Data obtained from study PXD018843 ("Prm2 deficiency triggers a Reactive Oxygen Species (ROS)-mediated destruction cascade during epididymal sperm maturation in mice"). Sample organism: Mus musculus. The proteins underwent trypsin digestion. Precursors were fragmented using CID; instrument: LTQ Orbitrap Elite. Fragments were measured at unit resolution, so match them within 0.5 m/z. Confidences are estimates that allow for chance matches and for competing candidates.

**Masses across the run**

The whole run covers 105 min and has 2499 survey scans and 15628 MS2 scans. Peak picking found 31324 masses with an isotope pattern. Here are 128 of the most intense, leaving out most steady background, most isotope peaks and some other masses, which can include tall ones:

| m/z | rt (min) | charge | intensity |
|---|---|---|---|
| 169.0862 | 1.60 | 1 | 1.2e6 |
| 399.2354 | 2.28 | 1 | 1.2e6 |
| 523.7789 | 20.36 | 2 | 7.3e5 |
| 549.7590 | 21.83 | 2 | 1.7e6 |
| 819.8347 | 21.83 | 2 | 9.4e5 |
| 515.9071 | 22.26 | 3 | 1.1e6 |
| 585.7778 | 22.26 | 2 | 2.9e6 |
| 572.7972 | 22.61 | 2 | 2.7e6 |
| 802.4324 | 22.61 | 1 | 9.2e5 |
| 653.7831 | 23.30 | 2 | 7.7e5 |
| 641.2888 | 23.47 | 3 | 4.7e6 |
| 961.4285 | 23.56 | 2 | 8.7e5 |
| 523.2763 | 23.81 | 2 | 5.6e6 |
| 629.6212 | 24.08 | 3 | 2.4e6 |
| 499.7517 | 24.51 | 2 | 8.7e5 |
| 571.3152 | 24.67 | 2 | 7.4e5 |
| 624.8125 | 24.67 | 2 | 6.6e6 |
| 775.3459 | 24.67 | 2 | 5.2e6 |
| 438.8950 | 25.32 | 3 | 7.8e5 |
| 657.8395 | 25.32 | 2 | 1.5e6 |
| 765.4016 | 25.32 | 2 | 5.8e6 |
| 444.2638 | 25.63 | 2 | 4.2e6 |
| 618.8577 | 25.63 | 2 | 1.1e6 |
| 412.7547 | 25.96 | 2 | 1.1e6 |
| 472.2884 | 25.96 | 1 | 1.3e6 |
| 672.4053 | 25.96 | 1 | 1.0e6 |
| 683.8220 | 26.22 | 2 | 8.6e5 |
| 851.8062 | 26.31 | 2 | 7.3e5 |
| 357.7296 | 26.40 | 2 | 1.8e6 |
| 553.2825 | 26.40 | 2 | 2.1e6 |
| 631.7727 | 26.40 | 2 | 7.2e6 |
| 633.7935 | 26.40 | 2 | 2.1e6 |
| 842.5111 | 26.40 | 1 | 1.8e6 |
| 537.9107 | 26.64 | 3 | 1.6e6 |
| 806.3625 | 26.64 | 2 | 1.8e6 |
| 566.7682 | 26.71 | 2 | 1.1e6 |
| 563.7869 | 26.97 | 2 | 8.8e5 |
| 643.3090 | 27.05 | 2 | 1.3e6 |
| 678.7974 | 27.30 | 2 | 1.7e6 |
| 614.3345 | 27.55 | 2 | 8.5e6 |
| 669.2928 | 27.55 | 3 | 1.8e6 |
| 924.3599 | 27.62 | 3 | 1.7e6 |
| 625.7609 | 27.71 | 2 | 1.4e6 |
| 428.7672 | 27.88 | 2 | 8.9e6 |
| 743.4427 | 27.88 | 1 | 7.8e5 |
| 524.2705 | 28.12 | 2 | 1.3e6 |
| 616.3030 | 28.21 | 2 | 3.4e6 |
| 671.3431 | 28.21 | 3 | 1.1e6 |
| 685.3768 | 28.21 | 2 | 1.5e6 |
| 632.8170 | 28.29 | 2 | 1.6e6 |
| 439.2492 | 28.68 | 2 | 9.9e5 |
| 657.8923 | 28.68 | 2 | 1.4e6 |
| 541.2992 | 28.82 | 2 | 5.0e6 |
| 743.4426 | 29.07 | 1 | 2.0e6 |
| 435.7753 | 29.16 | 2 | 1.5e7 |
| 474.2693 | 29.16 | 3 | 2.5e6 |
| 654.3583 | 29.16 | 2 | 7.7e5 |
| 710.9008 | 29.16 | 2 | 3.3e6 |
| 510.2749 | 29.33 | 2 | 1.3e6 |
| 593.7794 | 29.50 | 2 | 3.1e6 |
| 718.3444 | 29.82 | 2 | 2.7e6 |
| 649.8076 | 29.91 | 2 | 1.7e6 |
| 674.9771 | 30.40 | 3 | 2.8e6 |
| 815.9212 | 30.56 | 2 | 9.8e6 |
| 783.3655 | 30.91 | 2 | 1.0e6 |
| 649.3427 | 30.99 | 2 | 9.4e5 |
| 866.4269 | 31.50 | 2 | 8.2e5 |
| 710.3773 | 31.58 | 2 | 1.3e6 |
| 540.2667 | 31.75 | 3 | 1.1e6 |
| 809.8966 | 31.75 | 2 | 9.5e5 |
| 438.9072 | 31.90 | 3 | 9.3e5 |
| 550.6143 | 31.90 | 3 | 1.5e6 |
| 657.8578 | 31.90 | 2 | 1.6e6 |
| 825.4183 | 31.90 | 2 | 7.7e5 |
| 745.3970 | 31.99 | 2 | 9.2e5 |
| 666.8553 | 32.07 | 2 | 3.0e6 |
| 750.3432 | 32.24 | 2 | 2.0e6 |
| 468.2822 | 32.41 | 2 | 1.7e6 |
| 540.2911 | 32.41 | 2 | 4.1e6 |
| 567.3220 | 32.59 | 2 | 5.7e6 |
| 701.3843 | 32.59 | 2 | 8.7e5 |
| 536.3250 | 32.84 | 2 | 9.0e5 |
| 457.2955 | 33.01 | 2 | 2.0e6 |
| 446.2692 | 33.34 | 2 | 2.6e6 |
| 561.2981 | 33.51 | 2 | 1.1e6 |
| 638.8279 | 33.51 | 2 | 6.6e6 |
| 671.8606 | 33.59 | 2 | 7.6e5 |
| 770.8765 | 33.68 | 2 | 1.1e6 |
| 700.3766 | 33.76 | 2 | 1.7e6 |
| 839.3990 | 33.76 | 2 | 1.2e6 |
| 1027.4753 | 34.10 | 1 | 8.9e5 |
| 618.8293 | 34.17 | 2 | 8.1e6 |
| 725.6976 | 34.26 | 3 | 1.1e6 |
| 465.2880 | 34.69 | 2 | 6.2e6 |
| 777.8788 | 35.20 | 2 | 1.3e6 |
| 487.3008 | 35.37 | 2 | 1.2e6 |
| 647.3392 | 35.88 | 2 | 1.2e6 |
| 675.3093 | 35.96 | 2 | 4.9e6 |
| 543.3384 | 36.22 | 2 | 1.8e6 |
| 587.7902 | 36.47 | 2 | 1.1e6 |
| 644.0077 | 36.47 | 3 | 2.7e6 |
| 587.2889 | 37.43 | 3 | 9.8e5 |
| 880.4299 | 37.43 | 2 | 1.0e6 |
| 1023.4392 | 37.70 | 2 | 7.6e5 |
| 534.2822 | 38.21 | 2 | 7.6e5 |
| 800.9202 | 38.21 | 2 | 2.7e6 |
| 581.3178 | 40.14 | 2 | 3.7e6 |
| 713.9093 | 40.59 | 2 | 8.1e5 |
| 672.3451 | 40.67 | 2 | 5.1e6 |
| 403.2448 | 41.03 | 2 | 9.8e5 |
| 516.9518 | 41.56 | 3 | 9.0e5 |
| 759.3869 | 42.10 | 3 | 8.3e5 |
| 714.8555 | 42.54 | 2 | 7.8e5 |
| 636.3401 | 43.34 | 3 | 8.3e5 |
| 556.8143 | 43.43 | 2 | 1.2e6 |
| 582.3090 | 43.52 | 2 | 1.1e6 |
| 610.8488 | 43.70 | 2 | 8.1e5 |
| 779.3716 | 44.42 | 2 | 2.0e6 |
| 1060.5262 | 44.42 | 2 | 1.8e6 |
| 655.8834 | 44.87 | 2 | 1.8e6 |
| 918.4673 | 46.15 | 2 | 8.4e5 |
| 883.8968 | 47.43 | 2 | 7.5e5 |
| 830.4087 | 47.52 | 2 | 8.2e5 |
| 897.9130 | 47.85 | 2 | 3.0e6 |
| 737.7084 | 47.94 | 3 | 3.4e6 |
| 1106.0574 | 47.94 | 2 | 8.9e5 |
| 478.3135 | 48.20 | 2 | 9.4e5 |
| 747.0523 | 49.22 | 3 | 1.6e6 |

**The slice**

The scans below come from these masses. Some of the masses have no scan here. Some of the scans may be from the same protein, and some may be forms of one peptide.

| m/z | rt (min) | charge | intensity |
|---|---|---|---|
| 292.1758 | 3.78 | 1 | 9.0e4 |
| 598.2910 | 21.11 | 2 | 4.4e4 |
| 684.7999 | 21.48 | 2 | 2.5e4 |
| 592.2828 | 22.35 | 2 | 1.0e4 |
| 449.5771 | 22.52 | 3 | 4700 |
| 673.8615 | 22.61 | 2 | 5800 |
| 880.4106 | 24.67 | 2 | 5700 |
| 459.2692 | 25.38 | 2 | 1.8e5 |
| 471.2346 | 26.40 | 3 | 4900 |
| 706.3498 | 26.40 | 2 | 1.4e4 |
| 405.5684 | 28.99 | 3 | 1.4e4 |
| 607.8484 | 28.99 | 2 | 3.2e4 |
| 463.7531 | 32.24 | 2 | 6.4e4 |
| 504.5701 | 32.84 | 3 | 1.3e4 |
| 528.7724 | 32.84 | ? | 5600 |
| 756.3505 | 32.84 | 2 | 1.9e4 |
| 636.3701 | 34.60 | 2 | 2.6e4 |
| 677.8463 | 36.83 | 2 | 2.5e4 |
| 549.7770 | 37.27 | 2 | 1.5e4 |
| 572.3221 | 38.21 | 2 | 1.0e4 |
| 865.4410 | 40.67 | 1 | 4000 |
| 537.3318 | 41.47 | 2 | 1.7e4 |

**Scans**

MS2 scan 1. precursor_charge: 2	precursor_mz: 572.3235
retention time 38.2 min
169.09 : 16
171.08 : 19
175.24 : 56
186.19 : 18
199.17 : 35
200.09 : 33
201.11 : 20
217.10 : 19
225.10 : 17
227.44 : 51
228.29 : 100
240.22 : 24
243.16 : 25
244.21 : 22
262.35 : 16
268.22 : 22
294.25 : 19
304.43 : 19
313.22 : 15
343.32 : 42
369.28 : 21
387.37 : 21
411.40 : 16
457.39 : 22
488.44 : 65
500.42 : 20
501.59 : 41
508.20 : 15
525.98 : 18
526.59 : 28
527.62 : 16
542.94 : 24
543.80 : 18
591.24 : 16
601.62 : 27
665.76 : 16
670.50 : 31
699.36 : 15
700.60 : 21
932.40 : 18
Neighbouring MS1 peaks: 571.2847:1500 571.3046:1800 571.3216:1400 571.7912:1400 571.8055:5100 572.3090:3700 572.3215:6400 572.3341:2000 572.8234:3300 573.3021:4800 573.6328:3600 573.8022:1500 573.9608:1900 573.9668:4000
ID: LNDAEITVLR
Conf.: 95%
Protein: Fibrous sheath-interacting protein 2 (Fsip2, A2ARZ3)
Explained peaks:
175.24 y1
387.37 y3
488.44 y4
601.62 y5
228.29 b2
343.32 b3
369.28 y3-H2O

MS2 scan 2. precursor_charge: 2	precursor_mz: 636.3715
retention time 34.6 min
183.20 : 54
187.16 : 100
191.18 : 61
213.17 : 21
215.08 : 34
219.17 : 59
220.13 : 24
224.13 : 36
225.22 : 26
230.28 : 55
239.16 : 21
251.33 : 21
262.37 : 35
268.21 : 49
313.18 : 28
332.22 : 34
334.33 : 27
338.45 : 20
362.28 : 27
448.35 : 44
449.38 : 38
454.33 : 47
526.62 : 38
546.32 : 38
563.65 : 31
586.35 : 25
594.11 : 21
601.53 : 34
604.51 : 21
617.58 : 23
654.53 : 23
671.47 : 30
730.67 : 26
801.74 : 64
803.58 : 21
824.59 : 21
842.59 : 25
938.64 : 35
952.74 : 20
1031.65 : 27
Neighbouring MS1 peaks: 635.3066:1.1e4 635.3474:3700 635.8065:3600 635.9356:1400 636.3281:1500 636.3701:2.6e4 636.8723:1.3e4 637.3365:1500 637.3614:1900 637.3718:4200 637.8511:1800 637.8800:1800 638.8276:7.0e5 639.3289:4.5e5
ID: KLNDAEITVLR
Conf.: 45%
Protein: Fibrous sheath-interacting protein 2 (Fsip2, A2ARZ3), if the peptide is right
Explained peaks:
601.53 y5
730.67 y6
801.74 y7
671.47 b6
224.13 b2-H2O
338.45 b3-H2O
454.33 b4-NH3
654.53 b6-NH3

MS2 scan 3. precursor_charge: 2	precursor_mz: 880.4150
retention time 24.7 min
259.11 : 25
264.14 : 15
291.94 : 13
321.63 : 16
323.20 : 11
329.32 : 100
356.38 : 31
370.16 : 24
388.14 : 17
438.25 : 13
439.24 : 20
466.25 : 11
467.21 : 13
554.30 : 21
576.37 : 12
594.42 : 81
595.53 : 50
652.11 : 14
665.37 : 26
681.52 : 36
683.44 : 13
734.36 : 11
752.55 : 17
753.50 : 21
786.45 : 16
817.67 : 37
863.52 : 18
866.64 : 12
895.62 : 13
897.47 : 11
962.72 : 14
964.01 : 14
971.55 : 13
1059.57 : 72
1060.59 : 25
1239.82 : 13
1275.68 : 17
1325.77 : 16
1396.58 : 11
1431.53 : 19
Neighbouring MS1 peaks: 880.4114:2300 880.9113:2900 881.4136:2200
ID: EPEEESPPPSSPPAPGR
Conf.: 99%
Protein: Anthrax toxin receptor-like (Antxrl, Q8BVM2)
Explained peaks:
329.32 y3
594.42 y6
681.52 y7
962.72 y10
1059.57 y11
1275.68 y13
356.38 b3
895.62 b8
1431.53 b14
576.37 y6-H2O
467.21 b4-H2O
683.44 b6-H2O
1060.59 y11 M+1

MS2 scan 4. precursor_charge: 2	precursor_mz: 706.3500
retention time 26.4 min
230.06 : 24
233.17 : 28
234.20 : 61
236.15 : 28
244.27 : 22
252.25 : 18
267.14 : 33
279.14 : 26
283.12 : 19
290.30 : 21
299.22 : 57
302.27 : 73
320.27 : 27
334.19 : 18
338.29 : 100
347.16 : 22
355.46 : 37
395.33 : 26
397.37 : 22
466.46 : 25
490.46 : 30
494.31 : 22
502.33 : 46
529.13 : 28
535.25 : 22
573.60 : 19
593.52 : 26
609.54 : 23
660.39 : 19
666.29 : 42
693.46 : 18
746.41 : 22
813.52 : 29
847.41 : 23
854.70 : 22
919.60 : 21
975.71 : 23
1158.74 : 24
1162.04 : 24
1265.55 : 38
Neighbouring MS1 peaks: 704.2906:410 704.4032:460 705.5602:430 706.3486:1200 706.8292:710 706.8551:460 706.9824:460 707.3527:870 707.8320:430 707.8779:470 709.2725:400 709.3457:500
ID: SLHSQLSTYTM[+15.9949]K
Conf.: 95%
Protein: Fibrous sheath-interacting protein 2 (Fsip2, A2ARZ3)
Explained peaks:
395.33 y3
746.41 y6
494.31 y8²⁺
338.29 b3
666.29 b6
854.70 b8
1265.55 b11
320.27 b3-H2O
535.25 b5-H2O
397.37 a4

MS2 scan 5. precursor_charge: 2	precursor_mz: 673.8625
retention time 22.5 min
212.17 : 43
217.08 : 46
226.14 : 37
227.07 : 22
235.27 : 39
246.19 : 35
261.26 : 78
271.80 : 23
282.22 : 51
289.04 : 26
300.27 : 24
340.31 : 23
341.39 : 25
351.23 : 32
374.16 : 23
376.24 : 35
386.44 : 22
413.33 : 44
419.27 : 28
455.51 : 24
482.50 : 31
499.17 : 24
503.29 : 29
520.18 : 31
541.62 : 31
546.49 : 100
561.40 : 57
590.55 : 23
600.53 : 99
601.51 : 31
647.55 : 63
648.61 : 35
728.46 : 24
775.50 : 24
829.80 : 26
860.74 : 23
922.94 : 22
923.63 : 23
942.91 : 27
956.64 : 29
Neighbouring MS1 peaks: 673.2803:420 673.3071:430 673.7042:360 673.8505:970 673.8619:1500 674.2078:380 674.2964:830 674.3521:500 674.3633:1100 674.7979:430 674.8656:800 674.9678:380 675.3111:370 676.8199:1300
ID: DTTSLTKPELNK
Conf.: 99%
Protein: Fibrous sheath-interacting protein 2 (Fsip2, A2ARZ3)
Explained peaks:
261.26 y2
503.29 y4
600.53 y5
728.46 y6
829.80 y7
942.91 y8
217.08 b2
300.27 b3-H2O
956.64 b9-NH3
601.51 y5 M+1

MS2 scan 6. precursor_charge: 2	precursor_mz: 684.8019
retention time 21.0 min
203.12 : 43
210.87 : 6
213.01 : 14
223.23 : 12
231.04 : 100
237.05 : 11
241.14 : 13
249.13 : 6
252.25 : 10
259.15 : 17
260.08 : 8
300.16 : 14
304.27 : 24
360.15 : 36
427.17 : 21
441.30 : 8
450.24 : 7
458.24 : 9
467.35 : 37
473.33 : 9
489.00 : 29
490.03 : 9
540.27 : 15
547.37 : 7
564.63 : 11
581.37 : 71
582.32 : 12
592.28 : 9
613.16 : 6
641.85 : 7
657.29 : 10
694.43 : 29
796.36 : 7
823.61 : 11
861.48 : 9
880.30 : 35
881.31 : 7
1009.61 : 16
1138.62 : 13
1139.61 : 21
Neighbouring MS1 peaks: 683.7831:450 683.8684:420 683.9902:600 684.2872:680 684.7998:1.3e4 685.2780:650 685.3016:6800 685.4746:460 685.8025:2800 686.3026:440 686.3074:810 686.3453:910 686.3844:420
ID: TEEEGEINYER
Conf.: 99%
Protein: Outer dynein arm-docking complex subunit 2 (Odad2, B2RY50)
Explained peaks:
304.27 y2
467.35 y3
581.37 y4
694.43 y5
823.61 y6
880.30 y7
1009.61 y8
1138.62 y9
231.04 b2
360.15 b3
450.24 y3-NH3
213.01 b2-H2O
657.29 b6-H2O
203.12 a2
582.32 y4 M+1
881.31 y7 M+1

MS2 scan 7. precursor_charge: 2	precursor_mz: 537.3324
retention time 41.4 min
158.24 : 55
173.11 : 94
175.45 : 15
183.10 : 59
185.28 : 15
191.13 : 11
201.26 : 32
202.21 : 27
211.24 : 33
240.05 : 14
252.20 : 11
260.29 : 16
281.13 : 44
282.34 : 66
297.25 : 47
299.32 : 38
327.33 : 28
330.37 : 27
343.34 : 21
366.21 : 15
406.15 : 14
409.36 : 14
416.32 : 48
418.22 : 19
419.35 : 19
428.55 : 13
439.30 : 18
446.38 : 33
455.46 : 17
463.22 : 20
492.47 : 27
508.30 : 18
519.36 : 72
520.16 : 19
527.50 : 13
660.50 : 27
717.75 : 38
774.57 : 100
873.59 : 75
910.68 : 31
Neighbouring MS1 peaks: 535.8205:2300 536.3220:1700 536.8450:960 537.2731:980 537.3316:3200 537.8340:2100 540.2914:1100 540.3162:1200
ID: VTVGGITSVIK
Conf.: 99%
Protein: Saccharopine dehydrogenase-like oxidoreductase (Sccpdh, Q8R127)
Explained peaks:
260.29 y2
446.38 y4
660.50 y6
774.57 y8
873.59 y9
201.26 b2
527.50 b6
183.10 b2-H2O
282.34 b3-H2O
173.11 a2

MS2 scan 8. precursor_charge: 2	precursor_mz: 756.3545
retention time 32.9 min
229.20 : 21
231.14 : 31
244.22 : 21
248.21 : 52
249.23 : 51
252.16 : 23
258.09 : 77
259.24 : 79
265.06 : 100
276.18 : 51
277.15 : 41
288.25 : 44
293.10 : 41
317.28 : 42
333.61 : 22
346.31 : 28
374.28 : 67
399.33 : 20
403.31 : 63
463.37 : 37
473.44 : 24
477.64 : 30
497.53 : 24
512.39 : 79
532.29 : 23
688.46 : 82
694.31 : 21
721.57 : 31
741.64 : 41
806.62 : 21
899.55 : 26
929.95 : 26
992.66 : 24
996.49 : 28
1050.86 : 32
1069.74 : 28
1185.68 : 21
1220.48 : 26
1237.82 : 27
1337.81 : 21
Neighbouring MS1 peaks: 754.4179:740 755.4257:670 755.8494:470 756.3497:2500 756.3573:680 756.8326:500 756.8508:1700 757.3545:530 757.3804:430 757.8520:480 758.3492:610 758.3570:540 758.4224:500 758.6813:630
ID: EYVAGGEM[+15.9949]FSHLR
Conf.: 95%
Protein: cAMP-dependent protein kinase catalytic subunit alpha (Prkaca, P05132)
Explained peaks:
288.25 y2
512.39 y4
806.62 y6
992.66 y8
293.10 b2
463.37 b4
1337.81 b12
374.28 b3-H2O
265.06 a2

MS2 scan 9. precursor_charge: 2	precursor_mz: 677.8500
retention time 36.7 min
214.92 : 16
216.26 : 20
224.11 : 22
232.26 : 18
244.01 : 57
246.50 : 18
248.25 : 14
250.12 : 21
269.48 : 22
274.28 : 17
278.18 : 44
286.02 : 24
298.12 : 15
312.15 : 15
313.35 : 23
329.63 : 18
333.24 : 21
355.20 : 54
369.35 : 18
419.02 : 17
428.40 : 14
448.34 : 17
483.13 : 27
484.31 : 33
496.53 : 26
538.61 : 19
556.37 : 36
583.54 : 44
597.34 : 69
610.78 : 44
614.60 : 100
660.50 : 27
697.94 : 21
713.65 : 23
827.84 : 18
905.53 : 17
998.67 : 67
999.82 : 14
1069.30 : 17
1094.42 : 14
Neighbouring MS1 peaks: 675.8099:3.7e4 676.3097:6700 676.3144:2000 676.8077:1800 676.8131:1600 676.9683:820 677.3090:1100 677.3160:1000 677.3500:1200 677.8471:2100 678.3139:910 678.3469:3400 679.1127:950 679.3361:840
ID: LGDASSQLSSYVK
Conf.: 90%
Protein: LETM1 domain-containing protein LETM2, mitochondrial (Letm2, Q7TNU7)
Explained peaks:
246.50 y2
496.53 y4
583.54 y5
998.67 y9
999.82 y9 M+1

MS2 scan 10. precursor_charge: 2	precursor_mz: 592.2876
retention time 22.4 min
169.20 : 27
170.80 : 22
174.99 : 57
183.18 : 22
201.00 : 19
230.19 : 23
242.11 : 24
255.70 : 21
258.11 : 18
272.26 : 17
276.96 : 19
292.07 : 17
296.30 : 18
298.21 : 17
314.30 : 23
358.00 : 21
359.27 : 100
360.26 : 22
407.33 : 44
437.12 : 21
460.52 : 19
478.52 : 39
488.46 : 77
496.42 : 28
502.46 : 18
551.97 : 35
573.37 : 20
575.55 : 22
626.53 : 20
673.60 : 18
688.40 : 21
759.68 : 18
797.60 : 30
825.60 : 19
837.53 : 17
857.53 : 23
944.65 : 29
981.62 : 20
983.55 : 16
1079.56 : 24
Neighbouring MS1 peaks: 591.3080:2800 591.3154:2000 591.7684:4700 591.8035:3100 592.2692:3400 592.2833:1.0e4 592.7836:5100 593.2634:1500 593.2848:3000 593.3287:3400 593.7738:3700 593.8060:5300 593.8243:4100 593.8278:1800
ID: SSYSALSEPSR
Conf.: 90%
Protein: Enoyl-[acyl-carrier-protein] reductase, mitochondrial (Mecr, Q9DCS3)
Explained peaks:
359.27 y3
488.46 y4
575.55 y5
688.40 y6
759.68 y7
825.60 b8
1079.56 y10-NH3
407.33 b4-H2O
174.99 b2 or y1
496.42 b5 or y9-H2O²⁺
360.26 y3 M+1

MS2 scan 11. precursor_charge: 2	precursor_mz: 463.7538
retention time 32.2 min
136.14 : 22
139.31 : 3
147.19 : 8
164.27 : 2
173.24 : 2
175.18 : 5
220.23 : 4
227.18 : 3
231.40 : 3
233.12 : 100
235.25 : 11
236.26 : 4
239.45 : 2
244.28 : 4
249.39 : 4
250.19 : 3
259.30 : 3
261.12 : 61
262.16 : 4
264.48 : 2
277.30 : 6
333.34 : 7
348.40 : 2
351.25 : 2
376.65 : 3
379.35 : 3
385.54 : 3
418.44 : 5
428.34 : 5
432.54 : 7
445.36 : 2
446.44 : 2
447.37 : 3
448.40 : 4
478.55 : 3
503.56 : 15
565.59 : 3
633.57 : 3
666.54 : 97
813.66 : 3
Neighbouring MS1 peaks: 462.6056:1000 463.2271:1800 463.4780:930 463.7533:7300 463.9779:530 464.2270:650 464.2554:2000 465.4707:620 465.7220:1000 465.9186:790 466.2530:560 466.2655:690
ID: LFYAVGEK
Conf.: 99%
Protein: Membrane cofactor protein (Cd46, O88174)
Explained peaks:
147.19 y1
333.34 y3
432.54 y4
503.56 y5
666.54 y6
813.66 y7
261.12 b2
259.30 y2-NH3
633.57 b6-H2O
233.12 a2
136.14 Y immonium

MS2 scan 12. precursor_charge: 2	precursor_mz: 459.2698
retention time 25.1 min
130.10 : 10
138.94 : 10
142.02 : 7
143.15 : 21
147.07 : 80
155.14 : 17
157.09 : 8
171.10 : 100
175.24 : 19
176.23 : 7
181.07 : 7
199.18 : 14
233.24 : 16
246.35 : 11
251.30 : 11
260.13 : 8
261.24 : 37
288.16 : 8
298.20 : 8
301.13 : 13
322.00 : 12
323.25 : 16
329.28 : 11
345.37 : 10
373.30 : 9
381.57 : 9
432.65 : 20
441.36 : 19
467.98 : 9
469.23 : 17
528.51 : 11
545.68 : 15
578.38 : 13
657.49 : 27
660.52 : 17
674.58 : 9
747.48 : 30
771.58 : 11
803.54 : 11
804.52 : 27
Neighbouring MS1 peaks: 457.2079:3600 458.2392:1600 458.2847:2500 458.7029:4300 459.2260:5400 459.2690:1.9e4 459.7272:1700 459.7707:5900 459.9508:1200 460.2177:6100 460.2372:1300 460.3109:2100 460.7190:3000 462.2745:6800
ID: LGSDISVVK
Conf.: 99%
Protein: Saccharopine dehydrogenase-like oxidoreductase (Sccpdh, Q8R127)
Explained peaks:
147.07 y1
246.35 y2
345.37 y3
545.68 y5
660.52 y6
747.48 y7
804.52 y8
171.10 b2
373.30 b4
771.58 b8
528.51 y5-NH3
143.15 a2

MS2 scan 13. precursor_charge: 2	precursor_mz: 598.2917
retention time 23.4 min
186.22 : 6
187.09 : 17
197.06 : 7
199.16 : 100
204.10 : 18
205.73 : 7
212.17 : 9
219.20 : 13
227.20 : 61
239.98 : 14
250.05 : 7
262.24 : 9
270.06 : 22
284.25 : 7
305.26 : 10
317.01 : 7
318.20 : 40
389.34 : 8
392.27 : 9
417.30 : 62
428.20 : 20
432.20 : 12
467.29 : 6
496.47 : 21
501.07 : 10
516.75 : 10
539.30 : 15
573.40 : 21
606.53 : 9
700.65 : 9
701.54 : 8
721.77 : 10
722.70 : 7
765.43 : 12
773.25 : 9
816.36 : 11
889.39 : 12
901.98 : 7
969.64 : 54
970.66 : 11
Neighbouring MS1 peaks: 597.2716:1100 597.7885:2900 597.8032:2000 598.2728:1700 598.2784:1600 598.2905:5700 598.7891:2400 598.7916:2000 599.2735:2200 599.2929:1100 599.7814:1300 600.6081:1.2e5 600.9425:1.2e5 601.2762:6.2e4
ID: ILGPDYNEM[+15.9949]K
Conf.: 80%
Protein: Outer dynein arm-docking complex subunit 2 (Odad2, B2RY50), if the peptide is right
Explained peaks:
969.64 y8
227.20 b2
284.25 b3
496.47 b5
773.25 b7
199.16 a2
970.66 y8 M+1

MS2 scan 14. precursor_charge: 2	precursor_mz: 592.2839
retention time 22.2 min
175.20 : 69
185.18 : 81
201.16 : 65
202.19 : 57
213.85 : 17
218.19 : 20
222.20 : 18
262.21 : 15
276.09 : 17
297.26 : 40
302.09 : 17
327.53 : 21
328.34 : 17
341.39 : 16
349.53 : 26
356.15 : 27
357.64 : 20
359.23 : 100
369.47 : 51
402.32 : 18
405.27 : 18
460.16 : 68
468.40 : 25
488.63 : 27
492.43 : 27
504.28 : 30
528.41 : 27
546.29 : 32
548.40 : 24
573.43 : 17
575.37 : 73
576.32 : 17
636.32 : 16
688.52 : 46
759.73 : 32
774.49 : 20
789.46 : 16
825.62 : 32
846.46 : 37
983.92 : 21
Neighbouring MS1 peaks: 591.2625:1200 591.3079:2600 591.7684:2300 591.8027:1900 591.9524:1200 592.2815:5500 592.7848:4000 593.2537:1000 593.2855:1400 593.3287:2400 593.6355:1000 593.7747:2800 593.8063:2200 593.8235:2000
The same precursor as scan 10 and at about the same time. The peaks in common include scan 10's b8, y3, y5, y6 and y7.
ID: SSYSALSEPSR
Conf.: 99%
Protein: Enoyl-[acyl-carrier-protein] reductase, mitochondrial (Mecr, Q9DCS3)
Explained peaks:
262.21 y2
359.23 y3
575.37 y5
688.52 y6
759.73 y7
846.46 y8
825.62 b8
341.39 y3-H2O
175.20 y1 or b2
576.32 y5 M+1

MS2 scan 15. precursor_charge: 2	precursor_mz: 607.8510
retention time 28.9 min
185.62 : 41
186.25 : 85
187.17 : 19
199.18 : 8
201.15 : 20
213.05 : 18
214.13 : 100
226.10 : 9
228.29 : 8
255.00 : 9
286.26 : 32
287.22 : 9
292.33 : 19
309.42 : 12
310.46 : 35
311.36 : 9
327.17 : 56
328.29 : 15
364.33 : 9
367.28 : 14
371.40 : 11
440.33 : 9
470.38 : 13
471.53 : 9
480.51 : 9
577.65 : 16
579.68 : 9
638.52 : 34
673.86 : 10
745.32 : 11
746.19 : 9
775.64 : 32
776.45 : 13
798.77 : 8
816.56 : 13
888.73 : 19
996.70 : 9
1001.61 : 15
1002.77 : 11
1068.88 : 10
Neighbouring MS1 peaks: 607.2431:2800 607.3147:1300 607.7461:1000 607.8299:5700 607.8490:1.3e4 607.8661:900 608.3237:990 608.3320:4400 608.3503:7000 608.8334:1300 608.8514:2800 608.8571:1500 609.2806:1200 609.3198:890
ID: NVIIHSQLYK
Conf.: 99%
Protein: Fibrous sheath-interacting protein 2 (Fsip2, A2ARZ3)
Explained peaks:
310.46 y2
638.52 y5
775.64 y6
888.73 y7
1001.61 y8
214.13 b2
327.17 b3
440.33 b4
577.65 b5
1068.88 b9
292.33 y2-H2O
309.42 b3-H2O
186.25 a2
776.45 y6 M+1
1002.77 y8 M+1

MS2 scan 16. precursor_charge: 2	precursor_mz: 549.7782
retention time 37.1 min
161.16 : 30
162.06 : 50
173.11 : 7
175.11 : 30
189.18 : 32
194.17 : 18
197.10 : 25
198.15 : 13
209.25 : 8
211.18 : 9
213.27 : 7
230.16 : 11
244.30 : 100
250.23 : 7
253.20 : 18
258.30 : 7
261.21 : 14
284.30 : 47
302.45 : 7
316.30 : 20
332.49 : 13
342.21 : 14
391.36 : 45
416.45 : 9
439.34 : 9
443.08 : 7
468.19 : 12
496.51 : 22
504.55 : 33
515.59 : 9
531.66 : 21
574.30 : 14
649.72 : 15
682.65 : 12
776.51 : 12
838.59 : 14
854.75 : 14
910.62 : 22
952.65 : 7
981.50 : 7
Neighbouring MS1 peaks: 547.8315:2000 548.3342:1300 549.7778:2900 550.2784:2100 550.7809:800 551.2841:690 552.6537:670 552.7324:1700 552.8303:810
ID: TSLDYQFPK
Conf.: 98%
Protein: Fibrous sheath-interacting protein 2 (Fsip2, A2ARZ3)
Explained peaks:
244.30 y2
391.36 y3
910.62 y7
189.18 b2
302.45 b3
952.65 b8
284.30 b3-H2O
161.16 a2

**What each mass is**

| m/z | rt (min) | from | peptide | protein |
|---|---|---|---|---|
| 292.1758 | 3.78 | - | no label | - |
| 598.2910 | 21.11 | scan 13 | ILGPDYNEM[+15.9949]K (uncertain) | Odad2, if the peptide is right |
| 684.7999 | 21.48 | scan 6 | TEEEGEINYER | Odad2 |
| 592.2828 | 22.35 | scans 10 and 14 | SSYSALSEPSR | Mecr |
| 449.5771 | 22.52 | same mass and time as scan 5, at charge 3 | DTTSLTKPELNK | Fsip2 |
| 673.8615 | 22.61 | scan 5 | DTTSLTKPELNK | Fsip2 |
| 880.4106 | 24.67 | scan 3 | EPEEESPPPSSPPAPGR | Antxrl |
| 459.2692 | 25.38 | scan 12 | LGSDISVVK | Sccpdh |
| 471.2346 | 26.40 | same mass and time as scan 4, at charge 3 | SLHSQLSTYTM[+15.9949]K | Fsip2 |
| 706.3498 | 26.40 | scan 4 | SLHSQLSTYTM[+15.9949]K | Fsip2 |
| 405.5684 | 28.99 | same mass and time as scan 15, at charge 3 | NVIIHSQLYK | Fsip2 |
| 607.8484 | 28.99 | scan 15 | NVIIHSQLYK | Fsip2 |
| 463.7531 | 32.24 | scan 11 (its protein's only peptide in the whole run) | LFYAVGEK | Cd46 (rests on one peptide) |
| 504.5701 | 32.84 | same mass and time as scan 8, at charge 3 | EYVAGGEM[+15.9949]FSHLR | Prkaca |
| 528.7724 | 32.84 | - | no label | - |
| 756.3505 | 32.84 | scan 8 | EYVAGGEM[+15.9949]FSHLR | Prkaca |
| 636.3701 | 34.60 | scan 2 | KLNDAEITVLR (only a guess) | Fsip2, if the peptide is right |
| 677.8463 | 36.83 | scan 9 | LGDASSQLSSYVK | Letm2 |
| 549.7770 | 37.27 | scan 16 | TSLDYQFPK | Fsip2 |
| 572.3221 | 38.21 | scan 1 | LNDAEITVLR | Fsip2 |
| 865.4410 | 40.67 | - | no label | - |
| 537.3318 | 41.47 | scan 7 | VTVGGITSVIK | Sccpdh |

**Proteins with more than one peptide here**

- Scans 1, 4, 5, 15 and 16: 5 peptides of Fibrous sheath-interacting protein 2 (Fsip2, A2ARZ3). These scans cover residues 626-634, 1283-1294, 3555-3564, 4029-4038 and 6463-6474 of its 6995 residues. Scan 2 may belong here too.
- Scans 7 and 12: 2 peptides of Saccharopine dehydrogenase-like oxidoreductase (Sccpdh, Q8R127). These scans cover residues 249-257 and 278-288 of its 429 residues.